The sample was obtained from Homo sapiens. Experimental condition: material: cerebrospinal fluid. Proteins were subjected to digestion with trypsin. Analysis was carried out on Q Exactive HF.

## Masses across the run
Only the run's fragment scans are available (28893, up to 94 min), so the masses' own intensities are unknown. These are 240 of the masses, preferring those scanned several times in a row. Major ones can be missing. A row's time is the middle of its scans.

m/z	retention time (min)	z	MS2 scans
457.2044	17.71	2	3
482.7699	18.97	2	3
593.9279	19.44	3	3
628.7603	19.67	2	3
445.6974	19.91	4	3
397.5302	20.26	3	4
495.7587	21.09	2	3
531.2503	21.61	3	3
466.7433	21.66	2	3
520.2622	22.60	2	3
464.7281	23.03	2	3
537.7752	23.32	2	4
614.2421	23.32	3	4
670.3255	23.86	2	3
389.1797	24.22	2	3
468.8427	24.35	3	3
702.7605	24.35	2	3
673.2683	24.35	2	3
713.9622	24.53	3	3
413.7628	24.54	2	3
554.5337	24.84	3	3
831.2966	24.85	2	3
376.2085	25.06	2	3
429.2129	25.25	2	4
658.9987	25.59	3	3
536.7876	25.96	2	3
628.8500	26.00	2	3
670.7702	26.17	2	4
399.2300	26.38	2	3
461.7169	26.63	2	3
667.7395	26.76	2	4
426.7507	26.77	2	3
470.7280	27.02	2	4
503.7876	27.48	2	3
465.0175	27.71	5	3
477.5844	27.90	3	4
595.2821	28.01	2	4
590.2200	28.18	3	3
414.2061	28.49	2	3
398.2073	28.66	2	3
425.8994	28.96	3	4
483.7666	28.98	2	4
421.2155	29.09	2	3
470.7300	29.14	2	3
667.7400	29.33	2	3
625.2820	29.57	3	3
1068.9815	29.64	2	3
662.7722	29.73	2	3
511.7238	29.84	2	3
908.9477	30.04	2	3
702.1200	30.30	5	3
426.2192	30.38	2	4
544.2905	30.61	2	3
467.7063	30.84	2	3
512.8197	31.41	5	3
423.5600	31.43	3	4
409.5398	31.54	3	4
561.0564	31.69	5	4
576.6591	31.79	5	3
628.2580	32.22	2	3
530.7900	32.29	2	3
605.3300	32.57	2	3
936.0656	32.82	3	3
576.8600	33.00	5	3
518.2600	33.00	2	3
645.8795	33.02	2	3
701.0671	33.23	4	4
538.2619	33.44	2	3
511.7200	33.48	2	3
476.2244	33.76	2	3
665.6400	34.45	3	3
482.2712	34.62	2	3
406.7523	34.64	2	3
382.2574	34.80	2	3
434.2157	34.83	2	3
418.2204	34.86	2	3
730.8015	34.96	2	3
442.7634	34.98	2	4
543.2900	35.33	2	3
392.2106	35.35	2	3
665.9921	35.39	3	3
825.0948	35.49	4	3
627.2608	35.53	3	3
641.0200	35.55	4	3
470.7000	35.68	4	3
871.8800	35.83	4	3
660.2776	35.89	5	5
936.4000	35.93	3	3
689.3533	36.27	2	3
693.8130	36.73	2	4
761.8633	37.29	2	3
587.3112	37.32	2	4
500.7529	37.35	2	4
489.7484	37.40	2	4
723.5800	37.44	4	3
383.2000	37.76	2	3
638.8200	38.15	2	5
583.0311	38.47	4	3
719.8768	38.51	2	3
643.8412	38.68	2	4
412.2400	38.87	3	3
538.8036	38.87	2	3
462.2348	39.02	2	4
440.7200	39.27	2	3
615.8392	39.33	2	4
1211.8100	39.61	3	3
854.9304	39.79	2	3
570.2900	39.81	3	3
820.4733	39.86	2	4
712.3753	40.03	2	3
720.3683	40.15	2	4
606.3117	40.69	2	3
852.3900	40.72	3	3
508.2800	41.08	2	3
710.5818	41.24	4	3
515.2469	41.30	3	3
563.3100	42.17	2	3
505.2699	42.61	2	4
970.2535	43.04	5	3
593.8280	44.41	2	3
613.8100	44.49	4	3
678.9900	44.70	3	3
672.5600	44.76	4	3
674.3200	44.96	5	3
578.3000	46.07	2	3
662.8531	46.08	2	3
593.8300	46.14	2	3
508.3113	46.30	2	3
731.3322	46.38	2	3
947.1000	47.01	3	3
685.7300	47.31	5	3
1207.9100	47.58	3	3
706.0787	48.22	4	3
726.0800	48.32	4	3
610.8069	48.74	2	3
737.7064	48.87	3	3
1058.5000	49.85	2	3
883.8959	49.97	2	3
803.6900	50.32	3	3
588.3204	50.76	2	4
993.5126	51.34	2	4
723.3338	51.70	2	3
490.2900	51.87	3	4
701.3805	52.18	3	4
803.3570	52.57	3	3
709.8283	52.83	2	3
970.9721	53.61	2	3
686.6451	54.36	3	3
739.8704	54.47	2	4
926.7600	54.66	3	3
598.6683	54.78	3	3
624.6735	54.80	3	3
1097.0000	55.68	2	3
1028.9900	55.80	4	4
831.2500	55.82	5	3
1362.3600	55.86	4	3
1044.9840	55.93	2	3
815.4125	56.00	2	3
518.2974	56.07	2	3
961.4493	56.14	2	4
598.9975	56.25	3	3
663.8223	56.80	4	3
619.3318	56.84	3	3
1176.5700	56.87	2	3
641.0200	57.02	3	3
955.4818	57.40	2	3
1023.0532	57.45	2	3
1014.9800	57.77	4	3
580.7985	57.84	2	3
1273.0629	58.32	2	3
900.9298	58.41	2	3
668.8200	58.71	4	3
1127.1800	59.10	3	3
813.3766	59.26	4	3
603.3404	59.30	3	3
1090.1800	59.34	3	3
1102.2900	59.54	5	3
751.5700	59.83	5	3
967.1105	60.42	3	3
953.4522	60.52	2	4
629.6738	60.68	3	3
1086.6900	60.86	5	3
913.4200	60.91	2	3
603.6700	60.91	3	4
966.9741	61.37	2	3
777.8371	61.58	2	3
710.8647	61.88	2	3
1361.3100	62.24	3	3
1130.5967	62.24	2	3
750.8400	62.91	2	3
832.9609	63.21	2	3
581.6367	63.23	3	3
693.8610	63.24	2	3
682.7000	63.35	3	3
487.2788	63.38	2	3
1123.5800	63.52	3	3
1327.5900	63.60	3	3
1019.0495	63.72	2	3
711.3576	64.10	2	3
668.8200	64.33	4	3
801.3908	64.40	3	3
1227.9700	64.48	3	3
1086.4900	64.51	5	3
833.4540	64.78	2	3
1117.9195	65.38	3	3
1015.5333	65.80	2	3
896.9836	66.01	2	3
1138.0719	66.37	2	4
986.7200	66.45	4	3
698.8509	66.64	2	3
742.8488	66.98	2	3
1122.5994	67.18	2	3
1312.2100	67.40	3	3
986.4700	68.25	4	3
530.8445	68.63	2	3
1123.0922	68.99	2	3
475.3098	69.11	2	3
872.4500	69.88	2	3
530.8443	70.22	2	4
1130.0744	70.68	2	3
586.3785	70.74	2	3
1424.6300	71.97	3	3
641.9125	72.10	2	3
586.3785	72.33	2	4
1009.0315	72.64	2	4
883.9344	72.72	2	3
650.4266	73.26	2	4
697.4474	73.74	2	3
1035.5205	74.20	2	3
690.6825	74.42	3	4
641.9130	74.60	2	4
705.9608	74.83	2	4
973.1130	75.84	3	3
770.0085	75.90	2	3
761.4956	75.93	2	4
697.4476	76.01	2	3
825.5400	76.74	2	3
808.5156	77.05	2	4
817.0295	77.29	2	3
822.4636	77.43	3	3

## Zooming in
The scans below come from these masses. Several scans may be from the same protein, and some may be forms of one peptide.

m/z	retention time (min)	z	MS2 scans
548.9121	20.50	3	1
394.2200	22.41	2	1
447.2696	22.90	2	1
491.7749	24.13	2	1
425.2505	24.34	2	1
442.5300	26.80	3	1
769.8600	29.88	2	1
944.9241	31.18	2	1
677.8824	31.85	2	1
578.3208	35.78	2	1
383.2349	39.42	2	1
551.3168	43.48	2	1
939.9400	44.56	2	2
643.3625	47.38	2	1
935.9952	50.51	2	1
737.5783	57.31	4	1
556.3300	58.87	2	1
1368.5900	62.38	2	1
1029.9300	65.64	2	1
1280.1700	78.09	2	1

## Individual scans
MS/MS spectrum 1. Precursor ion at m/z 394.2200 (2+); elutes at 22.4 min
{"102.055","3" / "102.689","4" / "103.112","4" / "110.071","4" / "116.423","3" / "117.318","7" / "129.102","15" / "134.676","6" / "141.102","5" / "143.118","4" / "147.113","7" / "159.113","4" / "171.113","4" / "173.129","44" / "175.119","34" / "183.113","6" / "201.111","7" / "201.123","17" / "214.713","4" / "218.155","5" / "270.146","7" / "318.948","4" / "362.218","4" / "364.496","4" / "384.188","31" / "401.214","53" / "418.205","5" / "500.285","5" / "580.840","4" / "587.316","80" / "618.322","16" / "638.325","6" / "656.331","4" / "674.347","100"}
Peak identities:
674.347 y6
587.316 y5
401.214 y3
173.129 a2
175.119 y1
384.188 y3-NH3
201.123 b2
270.146 b3-H2O
183.113 b2-H2O
500.285 y4
656.331 y6-H2O
102.055 Imm-E
Best hit: ISSVPER (confidence 0.99)
From: Reticulon-4 receptor (RTN4R, Q9BZR6)

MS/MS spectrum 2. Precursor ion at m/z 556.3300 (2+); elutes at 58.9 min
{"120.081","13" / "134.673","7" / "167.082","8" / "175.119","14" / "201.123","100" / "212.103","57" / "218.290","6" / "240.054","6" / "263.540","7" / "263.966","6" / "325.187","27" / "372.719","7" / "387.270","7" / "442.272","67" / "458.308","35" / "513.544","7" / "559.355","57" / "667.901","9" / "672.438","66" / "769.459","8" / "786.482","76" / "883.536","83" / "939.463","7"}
Peak identities:
201.123 a2
883.536 y8
786.482 y7
442.272 y8++
672.438 y6
212.103 int. PN
559.355 y5
458.308 y4
325.187 int. IPN
175.119 y1
769.459 y7-NH3
387.270 y3
Best hit: DIPNLTALVR (confidence 0.99)
From: Leucine-rich repeat-containing protein 4B (LRRC4B, Q9NT99)

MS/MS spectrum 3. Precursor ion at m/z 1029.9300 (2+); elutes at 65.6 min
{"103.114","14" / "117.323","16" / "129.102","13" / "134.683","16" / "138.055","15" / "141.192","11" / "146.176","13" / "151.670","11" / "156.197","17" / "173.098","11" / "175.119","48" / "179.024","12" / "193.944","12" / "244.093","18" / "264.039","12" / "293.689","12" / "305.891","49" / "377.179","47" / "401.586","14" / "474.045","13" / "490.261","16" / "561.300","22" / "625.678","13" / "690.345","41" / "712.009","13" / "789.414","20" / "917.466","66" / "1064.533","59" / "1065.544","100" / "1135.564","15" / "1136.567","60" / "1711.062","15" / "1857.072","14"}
Peak identities:
917.466 y9
1064.533 y10
175.119 y1
377.179 y3
690.345 y6
561.300 y5
789.414 y7
244.093 b2
490.261 y4
1135.564 y11
Best hit: DQGSCGSCWAFGAVEAISDR (confidence 0.90)
From: Cathepsin B (CTSB, P07858)

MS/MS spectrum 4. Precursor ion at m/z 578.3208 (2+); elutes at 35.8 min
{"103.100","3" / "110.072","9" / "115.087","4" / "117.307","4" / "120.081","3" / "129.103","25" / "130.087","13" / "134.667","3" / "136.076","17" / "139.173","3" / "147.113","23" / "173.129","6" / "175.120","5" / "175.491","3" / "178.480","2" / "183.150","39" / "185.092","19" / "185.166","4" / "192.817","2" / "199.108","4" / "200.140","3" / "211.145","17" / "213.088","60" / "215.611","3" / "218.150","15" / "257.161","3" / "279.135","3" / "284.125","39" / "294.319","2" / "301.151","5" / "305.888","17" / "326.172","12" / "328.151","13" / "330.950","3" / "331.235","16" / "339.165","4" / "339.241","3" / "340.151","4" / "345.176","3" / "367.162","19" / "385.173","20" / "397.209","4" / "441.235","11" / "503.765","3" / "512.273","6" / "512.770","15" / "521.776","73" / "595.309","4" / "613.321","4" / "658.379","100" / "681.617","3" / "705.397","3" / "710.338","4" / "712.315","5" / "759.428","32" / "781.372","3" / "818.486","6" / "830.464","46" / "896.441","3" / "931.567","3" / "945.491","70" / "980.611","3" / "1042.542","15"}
Peak identities:
658.379 y6
521.776 y10++
945.491 y9
213.088 int. PD
830.464 y8
284.125 int. PDA
183.150 a2
759.428 y7
129.103 y1-H2O
147.113 y1
385.173 int. PDAT
185.092 int. PD-CO
211.145 b2
331.235 y3
1042.542 y10
512.770 y10-H2O++
218.150 y2
328.151 int. PTE
130.087 y1-NH3
326.172 b3
441.235 int. PTEL
512.273 int. PTELA
199.108 int. TP
595.309 b6
397.209 b4
200.140 y2-H2O
Best hit: LPDATPTELAK (confidence 0.90)
From: Vitamin D-binding protein (GC, P02774)

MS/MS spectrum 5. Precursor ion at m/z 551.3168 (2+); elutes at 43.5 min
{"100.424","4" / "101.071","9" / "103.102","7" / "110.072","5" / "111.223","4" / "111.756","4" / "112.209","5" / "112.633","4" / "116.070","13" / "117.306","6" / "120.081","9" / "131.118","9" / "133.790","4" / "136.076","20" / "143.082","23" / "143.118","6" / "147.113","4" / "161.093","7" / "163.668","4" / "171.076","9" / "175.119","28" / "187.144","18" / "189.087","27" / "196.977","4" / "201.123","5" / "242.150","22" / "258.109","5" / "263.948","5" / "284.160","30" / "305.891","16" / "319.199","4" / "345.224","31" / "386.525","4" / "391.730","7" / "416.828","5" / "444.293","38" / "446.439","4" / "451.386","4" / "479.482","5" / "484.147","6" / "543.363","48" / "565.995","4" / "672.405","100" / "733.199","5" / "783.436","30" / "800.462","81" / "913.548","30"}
Peak identities:
672.405 y6
800.462 y7
543.363 y5
444.293 y4
345.224 y3
284.160 b3-H2O
913.548 y8
783.436 y7-NH3
175.119 y1
189.087 b2
242.150 int. LQ
171.076 b2-H2O
101.071 Imm-Q
161.093 a2
391.730 y7-H2O++
258.109 int. QE
Best hit: STLQEVVGIR (confidence 0.99)
From: Immunoglobulin superfamily member 8 (IGSF8, Q969P0)

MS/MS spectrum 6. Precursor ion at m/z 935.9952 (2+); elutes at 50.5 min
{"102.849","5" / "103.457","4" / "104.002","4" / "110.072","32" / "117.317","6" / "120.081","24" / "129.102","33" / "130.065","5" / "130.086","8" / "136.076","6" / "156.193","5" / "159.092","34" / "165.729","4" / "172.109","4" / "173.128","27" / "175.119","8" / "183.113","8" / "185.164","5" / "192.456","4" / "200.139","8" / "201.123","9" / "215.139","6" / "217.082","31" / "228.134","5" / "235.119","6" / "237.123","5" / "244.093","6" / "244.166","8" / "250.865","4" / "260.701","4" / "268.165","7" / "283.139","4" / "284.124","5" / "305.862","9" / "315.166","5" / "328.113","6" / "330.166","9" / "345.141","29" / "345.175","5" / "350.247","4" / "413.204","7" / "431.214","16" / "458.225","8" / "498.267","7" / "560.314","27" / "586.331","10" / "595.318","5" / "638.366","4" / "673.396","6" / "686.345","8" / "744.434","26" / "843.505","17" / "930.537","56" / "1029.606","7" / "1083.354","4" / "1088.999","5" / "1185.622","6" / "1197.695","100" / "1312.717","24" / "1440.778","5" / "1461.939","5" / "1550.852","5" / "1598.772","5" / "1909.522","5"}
Peak identities:
1197.695 y12
930.537 y9
217.082 b2
345.141 int. TQD
173.128 int. TV-CO
560.314 y5
744.434 y7
1312.717 y13
843.505 y8
431.214 b4
330.166 b3
201.123 int. TV
175.119 y1
183.113 int. TV-H2O
458.225 int. LTQD
268.165 int. PAV
413.204 b4-H2O
1029.606 y10
244.093 int. QD
673.396 y6
215.139 int. LT
284.124 int. DPA
1440.778 y14
Best hit: SELTQDPAVSVALGQTVR (confidence 0.99)
From: Immunoglobulin lambda variable 3-19 (IGLV3-19, P01714)

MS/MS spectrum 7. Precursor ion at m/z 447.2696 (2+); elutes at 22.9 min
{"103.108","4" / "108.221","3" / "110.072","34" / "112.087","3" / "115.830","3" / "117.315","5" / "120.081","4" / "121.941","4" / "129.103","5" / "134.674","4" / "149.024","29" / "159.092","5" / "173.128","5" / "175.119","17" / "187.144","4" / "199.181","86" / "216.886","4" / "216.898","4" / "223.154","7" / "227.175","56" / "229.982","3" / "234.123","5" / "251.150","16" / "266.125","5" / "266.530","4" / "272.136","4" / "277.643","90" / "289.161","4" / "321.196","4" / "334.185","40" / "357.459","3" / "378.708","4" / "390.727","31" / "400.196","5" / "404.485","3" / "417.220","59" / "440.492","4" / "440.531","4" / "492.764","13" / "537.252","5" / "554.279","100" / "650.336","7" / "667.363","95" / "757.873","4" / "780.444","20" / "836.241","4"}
Peak identities:
554.279 y4
667.363 y5
277.643 y4++
199.181 a2
417.220 y3
227.175 b2
334.185 y5++
110.072 Imm-H
390.727 y6++
780.444 y6
175.119 y1
251.150 int. LH
650.336 y5-NH3
223.154 int. LH-CO
400.196 y3-NH3
537.252 y4-NH3
266.125 int. HQ
289.161 y2
272.136 y2-NH3
112.087 Imm-R-NH3
Best hit: LLLHQNR (confidence 0.99)
From: Reticulon-4 receptor (RTN4R, Q9BZR6)

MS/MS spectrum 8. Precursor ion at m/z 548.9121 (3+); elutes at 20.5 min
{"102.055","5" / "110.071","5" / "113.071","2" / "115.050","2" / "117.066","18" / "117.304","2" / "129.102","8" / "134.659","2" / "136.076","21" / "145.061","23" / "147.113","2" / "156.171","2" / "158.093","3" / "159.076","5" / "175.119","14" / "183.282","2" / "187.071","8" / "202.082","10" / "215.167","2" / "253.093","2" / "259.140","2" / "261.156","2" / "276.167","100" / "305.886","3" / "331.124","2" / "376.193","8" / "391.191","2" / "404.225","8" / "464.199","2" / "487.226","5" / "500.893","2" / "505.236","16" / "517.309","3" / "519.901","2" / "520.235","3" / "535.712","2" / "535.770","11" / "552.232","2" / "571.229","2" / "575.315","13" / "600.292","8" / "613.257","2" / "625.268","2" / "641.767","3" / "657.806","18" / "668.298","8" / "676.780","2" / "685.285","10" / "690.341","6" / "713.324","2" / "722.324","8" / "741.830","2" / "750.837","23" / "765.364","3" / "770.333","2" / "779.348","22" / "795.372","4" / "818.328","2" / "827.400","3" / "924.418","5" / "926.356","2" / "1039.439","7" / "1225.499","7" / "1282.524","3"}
Peak identities:
276.167 y2
750.837 y13++
145.061 b2
779.348 y14++
657.806 y11++
117.066 a2
175.119 y1
575.315 y5
535.770 y9++
685.285 b13++
202.082 b3
600.292 y10++
722.324 y12++
187.071 int. GE
690.341 y6
159.076 int. GE-CO
110.071 Imm-H
102.055 Imm-E
158.093 y1-NH3
520.235 y14+++ isotope
827.400 y7
500.893 y13+++
259.140 y2-NH3
519.901 y14+++
713.324 y12-H2O++
253.093 int. HD
331.124 b4
818.328 b8
571.229 b11++
741.830 y13-H2O++
391.191 y3
115.050 int. GG
535.712 b10++
Best hit: SGGEDESRHDALDTR (confidence 0.99)
From: Disintegrin and metalloproteinase domain-containing protein 22 (ADAM22, Q9P0K1)

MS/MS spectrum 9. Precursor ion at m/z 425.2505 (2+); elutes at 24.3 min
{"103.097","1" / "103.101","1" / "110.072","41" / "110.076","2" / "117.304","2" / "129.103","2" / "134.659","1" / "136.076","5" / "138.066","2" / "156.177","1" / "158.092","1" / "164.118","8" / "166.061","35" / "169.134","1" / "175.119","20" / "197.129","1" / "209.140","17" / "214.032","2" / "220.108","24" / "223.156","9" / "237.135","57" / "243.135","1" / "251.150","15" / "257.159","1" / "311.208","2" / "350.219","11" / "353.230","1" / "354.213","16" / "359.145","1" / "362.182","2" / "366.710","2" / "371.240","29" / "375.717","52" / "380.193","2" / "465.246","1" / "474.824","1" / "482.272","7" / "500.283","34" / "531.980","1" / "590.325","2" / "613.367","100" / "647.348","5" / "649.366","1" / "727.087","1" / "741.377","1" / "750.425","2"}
Peak identities:
613.367 y5
237.135 b2
375.717 y6++
110.072 Imm-H
500.283 y4
371.240 y3
175.119 y1
209.140 a2
354.213 y3-NH3
251.150 int. HL
350.219 b3
223.156 int. HL-CO
482.272 y4-H2O
380.193 int. HLE
750.425 y6
366.710 y6-H2O++
362.182 int. HLE-H2O
197.129 int. PV
243.135 int. LE
158.092 y1-NH3
257.159 y2-NH3
353.230 y3-H2O
169.134 int. PV-CO
Best hit: VHLEPVR (confidence 0.99)
From: Carboxypeptidase Q (CPQ, Q9Y646)

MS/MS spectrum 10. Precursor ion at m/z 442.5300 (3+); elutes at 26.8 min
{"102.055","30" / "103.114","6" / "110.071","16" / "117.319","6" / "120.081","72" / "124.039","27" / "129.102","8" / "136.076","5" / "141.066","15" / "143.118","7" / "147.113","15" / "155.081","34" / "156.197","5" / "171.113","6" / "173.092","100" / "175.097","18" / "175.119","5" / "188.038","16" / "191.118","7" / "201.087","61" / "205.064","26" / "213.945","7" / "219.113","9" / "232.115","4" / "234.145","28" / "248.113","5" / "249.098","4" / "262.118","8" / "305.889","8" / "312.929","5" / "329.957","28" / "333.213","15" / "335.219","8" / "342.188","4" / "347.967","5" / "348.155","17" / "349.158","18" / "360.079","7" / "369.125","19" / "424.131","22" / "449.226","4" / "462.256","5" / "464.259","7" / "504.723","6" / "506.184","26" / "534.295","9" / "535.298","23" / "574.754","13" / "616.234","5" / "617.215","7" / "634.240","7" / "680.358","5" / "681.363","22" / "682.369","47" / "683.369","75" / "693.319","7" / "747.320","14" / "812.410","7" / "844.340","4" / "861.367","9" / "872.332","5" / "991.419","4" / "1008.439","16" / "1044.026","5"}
Peak identities:
120.081 Imm-F
506.184 y3
369.125 y2
110.071 Imm-H
1008.439 y7
147.113 y1
747.320 y5
861.367 y6
129.102 y1-H2O
617.215 y4-NH3
634.240 y4
143.118 a2
171.113 b2
504.723 y7++
616.234 y4-H2O
844.340 y6-NH3
991.419 y7-NH3
Best hit: LGM[+15.9949]FNIQHC[+119.0041]K (confidence 0.40)
From: Alpha-1-antitrypsin (SERPINA1, P01009), if the peptide is right

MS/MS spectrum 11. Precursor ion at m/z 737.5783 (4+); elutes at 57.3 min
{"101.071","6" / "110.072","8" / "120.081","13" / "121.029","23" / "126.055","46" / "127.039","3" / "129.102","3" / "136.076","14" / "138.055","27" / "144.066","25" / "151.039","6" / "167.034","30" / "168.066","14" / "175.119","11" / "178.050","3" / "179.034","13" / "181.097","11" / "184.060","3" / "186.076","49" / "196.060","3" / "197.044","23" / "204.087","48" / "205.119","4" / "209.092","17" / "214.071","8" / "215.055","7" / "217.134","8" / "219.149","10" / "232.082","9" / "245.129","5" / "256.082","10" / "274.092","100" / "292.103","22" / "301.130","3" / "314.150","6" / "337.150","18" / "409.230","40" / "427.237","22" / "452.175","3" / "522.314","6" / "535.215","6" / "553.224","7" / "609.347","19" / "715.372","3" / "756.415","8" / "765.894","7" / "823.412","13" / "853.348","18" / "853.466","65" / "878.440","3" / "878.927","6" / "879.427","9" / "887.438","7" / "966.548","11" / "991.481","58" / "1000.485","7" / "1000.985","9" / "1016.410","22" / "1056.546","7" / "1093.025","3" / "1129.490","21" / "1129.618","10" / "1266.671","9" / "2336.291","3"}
Peak identities:
274.092 oxonium NeuAc-H2O
853.466 y7
186.076 oxonium HexNAc-H2O
204.087 oxonium HexNAc
409.230 y3
138.055 oxonium HexNAc fragment
144.066 oxonium HexNAc fragment
427.237 y7++
1016.410 b8-H2O
292.103 oxonium NeuAc
1129.490 b9-H2O
609.347 y5
337.150 b3-H2O
853.348 b7-H2O
209.092 b2-H2O
168.066 oxonium HexNAc-2H2O
136.076 Imm-Y
823.412 y13++
120.081 Imm-F
175.119 y1
966.548 y8
1129.618 y9
1000.985 Y0++ isotope
879.427 y14-NH3++ isotope
1266.671 y10
217.134 int. PF-CO
110.072 Imm-H
756.415 y6
765.894 y12++
1000.485 Y0++
553.224 b5-H2O
887.438 y14++
101.071 Imm-Q
878.927 y14-NH3++
522.314 y4
245.129 int. PF
205.119 y3++
301.130 int. YH
715.372 y11++
878.440 y14-H2O++
452.175 b4-H2O
Best hit: EPQDTYHYLPFSLPHR with O-linked sugar of composition HexNAc1Hex1NeuAc2 (+947.323 Da) (unlocalised) (confidence 0.90)
From: Clusterin (CLU, P10909)

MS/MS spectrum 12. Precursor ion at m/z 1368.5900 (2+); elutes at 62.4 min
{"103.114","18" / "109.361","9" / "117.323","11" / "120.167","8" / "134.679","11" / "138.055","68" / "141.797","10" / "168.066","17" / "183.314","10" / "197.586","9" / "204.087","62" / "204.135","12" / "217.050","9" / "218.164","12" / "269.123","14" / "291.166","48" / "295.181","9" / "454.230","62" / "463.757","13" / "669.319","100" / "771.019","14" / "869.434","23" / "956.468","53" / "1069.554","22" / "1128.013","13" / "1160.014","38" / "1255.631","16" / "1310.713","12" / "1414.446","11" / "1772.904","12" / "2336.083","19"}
Peak identities:
669.319 y6
454.230 y4
956.468 y9
291.166 y3
1160.014 y20++
869.434 y8
1069.554 y10
1255.631 y11
269.123 int. PGN
1128.013 y20-CH4SO++
204.135 y2
Best hit: EGETPGNFM(+15.99)EDEQWLSSISQYSGK at M+1 (confidence 0.55); or EGETP(+15.99)GNFMEDEQWLSSISQYSGK at M+1 (confidence 0.35)
Too few site-determining ions to place the modification firmly.
From: Testican-2 (SPOCK2, Q92563)

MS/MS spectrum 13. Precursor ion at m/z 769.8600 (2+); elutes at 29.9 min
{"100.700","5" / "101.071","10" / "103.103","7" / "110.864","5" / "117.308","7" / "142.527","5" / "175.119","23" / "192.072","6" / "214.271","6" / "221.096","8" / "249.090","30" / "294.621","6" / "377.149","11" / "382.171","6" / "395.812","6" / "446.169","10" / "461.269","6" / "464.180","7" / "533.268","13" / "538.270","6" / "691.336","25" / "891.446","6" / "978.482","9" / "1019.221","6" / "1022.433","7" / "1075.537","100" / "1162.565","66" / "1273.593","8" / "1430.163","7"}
Peak identities:
1075.537 y11
1162.565 y12
249.090 b2
691.336 y7
175.119 y1
533.268 y5
377.149 b3
101.071 Imm-Q
446.169 b4-H2O
978.482 y10
1273.593 y13-NH3
221.096 a2
464.180 b4
538.270 y11++
891.446 y9
Best hit: M(+15.99)TQSPSSLSASVGDR (confidence 0.99)
From: Immunoglobulin kappa variable 1-27 (IGKV1-27, A0A075B6S5) (or a close relative)

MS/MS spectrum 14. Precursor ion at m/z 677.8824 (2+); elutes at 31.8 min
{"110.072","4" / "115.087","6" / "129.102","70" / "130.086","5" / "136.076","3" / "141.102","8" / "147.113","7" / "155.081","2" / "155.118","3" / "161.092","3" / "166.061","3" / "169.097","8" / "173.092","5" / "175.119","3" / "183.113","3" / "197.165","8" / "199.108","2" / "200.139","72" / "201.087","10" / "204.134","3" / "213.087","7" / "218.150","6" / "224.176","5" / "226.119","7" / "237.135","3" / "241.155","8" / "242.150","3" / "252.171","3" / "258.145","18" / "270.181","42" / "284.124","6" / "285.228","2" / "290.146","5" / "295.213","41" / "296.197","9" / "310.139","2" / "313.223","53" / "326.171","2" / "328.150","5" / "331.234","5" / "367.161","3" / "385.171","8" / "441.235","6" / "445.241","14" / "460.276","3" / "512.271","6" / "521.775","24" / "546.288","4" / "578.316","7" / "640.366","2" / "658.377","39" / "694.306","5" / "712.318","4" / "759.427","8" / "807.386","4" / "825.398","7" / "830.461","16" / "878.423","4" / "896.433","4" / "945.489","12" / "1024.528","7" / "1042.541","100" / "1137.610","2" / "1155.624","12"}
Relative to scan 4, this peptide measures about 199.12 Da heavier. The peaks in common include that scan's y2, y3, y6, y7, y8, y9, y10 and y10++.
Peak identities:
1042.541 y10
200.139 b2
129.102 y1-H2O
313.223 b3
295.213 b3-H2O
658.377 y6
521.775 y10++
830.461 y8
945.489 y9
1155.624 y11
296.197 b3-NH3
385.171 int. PDAT
759.427 y7
147.113 y1
213.087 int. PD
1024.528 b10
578.316 y11++
441.235 int. PTEL
284.124 int. PDA
512.271 int. PTELA
218.150 y2
173.092 int. AT
328.150 int. PTE
130.086 y1-NH3
331.234 y3
183.113 b2-NH3
460.276 y4
285.228 a3
1137.610 b11
199.108 int. TP
640.366 y6-H2O
310.139 int. PTE-H2O
155.081 int. AT-H2O
326.171 int. LPD
Best hit: AKLPDATPTELAK (confidence 0.99)
From: Vitamin D-binding protein (GC, P02774)

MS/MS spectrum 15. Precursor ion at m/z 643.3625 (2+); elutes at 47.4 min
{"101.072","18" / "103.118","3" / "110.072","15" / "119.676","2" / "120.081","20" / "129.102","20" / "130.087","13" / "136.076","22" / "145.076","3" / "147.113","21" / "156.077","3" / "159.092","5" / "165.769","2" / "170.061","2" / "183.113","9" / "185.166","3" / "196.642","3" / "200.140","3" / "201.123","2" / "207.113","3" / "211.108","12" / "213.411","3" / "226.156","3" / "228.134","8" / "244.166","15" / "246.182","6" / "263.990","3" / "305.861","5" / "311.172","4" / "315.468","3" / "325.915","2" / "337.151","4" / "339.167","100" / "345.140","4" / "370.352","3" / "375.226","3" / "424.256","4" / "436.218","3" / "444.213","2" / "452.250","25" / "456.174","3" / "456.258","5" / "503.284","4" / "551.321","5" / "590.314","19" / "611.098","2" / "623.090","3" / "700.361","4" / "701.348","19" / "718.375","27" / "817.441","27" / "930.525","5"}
Peak identities:
339.167 b3-NH3
817.441 y8
718.375 y7
452.250 b4-NH3
147.113 y1
129.102 y1-H2O
590.314 y6
701.348 y7-NH3
101.072 a1
130.087 y1-NH3
211.108 b2-NH3
228.134 b2
246.182 y2
930.525 y9
551.321 b5-NH3
345.140 int. SGAE
503.284 y5
700.361 y7-H2O
200.140 a2
375.226 y3
Best hit: QVQLVQSGAEVK (confidence 0.99)
From: Immunoglobulin heavy variable 1-18 (IGHV1-18, A0A0C4DH31) (or a close relative)

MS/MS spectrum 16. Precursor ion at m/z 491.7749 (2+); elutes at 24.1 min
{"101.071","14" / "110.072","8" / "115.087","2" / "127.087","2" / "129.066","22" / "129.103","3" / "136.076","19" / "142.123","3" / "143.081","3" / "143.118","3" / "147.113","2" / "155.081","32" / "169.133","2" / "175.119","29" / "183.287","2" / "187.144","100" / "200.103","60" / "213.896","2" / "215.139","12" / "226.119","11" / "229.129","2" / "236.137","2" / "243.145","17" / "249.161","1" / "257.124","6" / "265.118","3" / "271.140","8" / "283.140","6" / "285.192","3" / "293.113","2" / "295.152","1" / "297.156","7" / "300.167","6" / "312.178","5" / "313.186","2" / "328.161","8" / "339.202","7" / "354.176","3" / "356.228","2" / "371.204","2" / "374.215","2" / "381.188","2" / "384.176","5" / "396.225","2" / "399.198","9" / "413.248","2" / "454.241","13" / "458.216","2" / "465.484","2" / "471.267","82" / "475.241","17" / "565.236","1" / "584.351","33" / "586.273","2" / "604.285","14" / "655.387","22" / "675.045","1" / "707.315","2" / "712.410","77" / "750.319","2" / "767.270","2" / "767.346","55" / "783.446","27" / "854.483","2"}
Peak identities:
471.267 y4
712.410 y7
200.103 b3
584.351 y5
175.119 y1
783.446 y8
129.066 b2
655.387 y6
243.145 a4
101.071 a2
454.241 y4-NH3
399.198 b6
271.140 b4
328.161 b5
339.202 int. GALP
297.156 int. PAQ
257.124 int. GAAG
300.167 a5
143.081 int. AA
371.204 a6
374.215 y3
313.186 int. AGAL
381.188 b6-H2O
854.483 y9
115.087 int. AA-CO
Best hit: AGAAGALPAQR (confidence 0.99)
From: Neurexophilin-4 (NXPH4, O95158)

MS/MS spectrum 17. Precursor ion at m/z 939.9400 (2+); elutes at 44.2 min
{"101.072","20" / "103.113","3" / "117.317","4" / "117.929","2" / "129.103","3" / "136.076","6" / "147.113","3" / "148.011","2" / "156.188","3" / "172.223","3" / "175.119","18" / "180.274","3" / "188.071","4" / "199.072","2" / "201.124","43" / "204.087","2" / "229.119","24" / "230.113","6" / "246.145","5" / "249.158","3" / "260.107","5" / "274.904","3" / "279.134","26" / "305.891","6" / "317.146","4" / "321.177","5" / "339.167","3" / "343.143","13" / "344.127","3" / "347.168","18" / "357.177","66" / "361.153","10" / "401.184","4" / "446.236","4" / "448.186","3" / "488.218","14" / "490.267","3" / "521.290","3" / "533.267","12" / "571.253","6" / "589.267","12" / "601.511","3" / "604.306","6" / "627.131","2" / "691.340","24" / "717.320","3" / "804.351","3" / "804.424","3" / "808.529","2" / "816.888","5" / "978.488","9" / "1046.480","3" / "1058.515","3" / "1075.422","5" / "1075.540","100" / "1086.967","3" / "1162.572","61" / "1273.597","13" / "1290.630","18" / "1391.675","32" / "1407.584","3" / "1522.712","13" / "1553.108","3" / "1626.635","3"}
Relative to scan 13, the neutral mass is about 340.16 Da heavier. Shared peaks include scan 13's y1, y5, y7, y10, y11 and y12. Moved by the same mass: that scan's b3 to 717.320 (b6 here), b4 to 804.351 (b7 here).
Peak identities:
1075.540 y11
357.177 b3
1162.572 y12
201.124 a2
1391.675 y14
691.340 y7
229.119 b2
101.072 Imm-Q
1290.630 y13
347.168 y3
175.119 y1
488.218 b4
1522.712 y15
343.143 int. QMT-H2O
1273.597 y13-NH3
589.267 b5
533.267 y5
361.153 int. QMT
978.488 y10
571.253 b5-H2O
230.113 int. TQ
604.306 y6
816.888 y16-H2O++
260.107 int. QM
446.236 y4
317.146 int. TQS
448.186 int. MTQS
804.424 y8
1058.515 y11-NH3
804.351 b7
339.167 b3-H2O
717.320 b6
Best hit: DIQMTQSPSSLSASVGDR (confidence 0.99)
From: Immunoglobulin kappa variable 1-27 (IGKV1-27, A0A075B6S5) (or a close relative)

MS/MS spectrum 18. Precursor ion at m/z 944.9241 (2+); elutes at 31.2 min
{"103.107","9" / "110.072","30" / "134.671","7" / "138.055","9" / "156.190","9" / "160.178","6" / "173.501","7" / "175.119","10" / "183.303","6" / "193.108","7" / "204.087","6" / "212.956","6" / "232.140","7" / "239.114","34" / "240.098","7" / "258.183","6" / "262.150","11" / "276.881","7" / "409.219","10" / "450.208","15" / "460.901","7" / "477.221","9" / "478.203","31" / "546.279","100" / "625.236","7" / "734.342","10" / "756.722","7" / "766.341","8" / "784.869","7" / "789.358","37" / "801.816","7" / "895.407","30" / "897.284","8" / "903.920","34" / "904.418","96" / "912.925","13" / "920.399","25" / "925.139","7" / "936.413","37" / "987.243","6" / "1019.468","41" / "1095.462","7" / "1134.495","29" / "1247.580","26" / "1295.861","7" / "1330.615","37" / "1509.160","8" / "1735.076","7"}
Peak identities:
546.279 y4
1019.468 y8
1330.615 y11-CH4SO
936.413 prec-NH3++
789.358 y6
239.114 b2-H2O
478.203 b4-NH3
110.072 Imm-H
1134.495 y9
1247.580 y10
920.399 y7
912.925 prec-CH4SO++
262.150 y2
175.119 y1
409.219 y3
734.342 y12-CH4SO++
477.221 b4-H2O
766.341 y12++
240.098 b2-NH3
625.236 b5-NH3
Best hit: QQTHM(+15.99)LDVMQDHFSR (confidence 0.99)
From: Clusterin (CLU, P10909)

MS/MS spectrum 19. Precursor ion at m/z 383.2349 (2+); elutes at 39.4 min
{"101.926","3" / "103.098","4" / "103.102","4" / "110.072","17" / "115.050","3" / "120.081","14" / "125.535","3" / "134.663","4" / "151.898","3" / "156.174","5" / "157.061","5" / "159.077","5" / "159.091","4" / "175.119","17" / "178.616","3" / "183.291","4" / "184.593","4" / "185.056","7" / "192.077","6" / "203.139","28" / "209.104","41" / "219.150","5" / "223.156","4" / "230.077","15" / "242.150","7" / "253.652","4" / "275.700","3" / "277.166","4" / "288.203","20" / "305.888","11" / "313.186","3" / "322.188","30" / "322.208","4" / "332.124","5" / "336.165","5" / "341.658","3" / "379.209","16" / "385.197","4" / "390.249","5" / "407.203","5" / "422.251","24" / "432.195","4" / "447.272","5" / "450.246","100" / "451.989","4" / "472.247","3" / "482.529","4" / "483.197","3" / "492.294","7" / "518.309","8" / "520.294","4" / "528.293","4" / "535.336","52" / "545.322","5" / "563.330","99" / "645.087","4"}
Peak identities:
450.246 b5
563.330 b6
535.336 a6
209.104 b2
322.188 b3
203.139 y2
422.251 a5
110.072 Imm-H
379.209 b4
242.150 int. LGA
545.322 b6-H2O
Best hit: AHLGALLA (confidence 0.95)
From: Cholecystokinin (CCK, P06307)

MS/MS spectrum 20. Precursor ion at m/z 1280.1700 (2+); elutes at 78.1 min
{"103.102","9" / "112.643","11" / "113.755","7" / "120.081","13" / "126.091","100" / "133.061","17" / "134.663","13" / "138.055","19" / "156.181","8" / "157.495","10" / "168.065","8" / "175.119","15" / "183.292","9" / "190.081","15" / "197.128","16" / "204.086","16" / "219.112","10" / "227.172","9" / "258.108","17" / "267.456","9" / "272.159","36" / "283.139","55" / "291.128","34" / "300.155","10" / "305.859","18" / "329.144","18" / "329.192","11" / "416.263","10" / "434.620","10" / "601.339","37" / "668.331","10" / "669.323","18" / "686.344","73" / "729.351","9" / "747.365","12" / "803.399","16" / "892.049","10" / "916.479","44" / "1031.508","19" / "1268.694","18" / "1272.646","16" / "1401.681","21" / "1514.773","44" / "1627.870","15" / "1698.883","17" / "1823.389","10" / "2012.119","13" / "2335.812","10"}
Peak identities:
1514.773 y13
916.479 y8
601.339 y5
272.159 a3
1401.681 y12
1031.508 y9
1268.694 b13-H2O
329.144 int. DAAA
258.108 int. DAA
1698.883 y15
1272.646 y11
803.399 y7
1627.870 y14
175.119 y1
120.081 Imm-F
747.365 b8
300.155 b3
416.263 y3
729.351 b8-H2O
Best hit: IDAAAFTGLALLEQLDLSDNAQLR at M+1 (confidence 0.99)
From: Reticulon-4 receptor (RTN4R, Q9BZR6)

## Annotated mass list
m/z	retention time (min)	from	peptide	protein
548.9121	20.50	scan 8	SGGEDESRHDALDTR	ADAM22
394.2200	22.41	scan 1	ISSVPER	RTN4R
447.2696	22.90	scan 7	LLLHQNR	RTN4R
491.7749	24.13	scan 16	AGAAGALPAQR	NXPH4
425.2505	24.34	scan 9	VHLEPVR	CPQ
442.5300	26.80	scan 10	LGM[+15.9949]FNIQHC[+119.0041]K (only a guess)	SERPINA1, if the peptide is right
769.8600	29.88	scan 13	M(+15.99)TQSPSSLSASVGDR	IGKV1-27 (or a close relative)
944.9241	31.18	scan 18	QQTHM(+15.99)LDVMQDHFSR	CLU
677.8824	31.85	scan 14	AKLPDATPTELAK	GC
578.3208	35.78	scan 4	LPDATPTELAK	GC
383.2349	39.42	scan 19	AHLGALLA	CCK
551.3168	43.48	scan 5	STLQEVVGIR	IGSF8
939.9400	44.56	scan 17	DIQMTQSPSSLSASVGDR	IGKV1-27 (or a close relative)
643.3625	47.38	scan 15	QVQLVQSGAEVK	IGHV1-18 (or a close relative)
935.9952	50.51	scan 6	SELTQDPAVSVALGQTVR	IGLV3-19
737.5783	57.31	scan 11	EPQDTYHYLPFSLPHR, carrying O-linked sugar of composition HexNAc1Hex1NeuAc2 (+947.323 Da) at an undetermined site	CLU
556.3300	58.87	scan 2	DIPNLTALVR	LRRC4B
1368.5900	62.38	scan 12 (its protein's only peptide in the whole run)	EGETPGNFM(+15.99)EDEQWLSSISQYSGK at M+1 (site uncertain)	SPOCK2 (rests on one peptide)
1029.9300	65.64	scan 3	DQGSCGSCWAFGAVEAISDR	CTSB
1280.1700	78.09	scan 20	IDAAAFTGLALLEQLDLSDNAQLR at M+1	RTN4R

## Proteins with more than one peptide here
- Scans 1, 7 and 20: 3 peptides of Reticulon-4 receptor (RTN4R, Q9BZR6). These scans cover residues 96-119, 190-196 and 207-213 of its 473 residues.
- Scans 4 and 14: 2 peptides of Vitamin D-binding protein (GC, P02774). These scans cover residues 428-440 of its 474 residues.
- Scans 11 and 18: 2 peptides of Clusterin (CLU, P10909). These scans cover residues 168-182 and 199-214 of its 449 residues.
- Scans 13 and 17: 2 peptides of Immunoglobulin kappa variable 1-27 (IGKV1-27, A0A075B6S5). These scans cover residues 23-40 of its 117 residues. Each could also come from a close relative.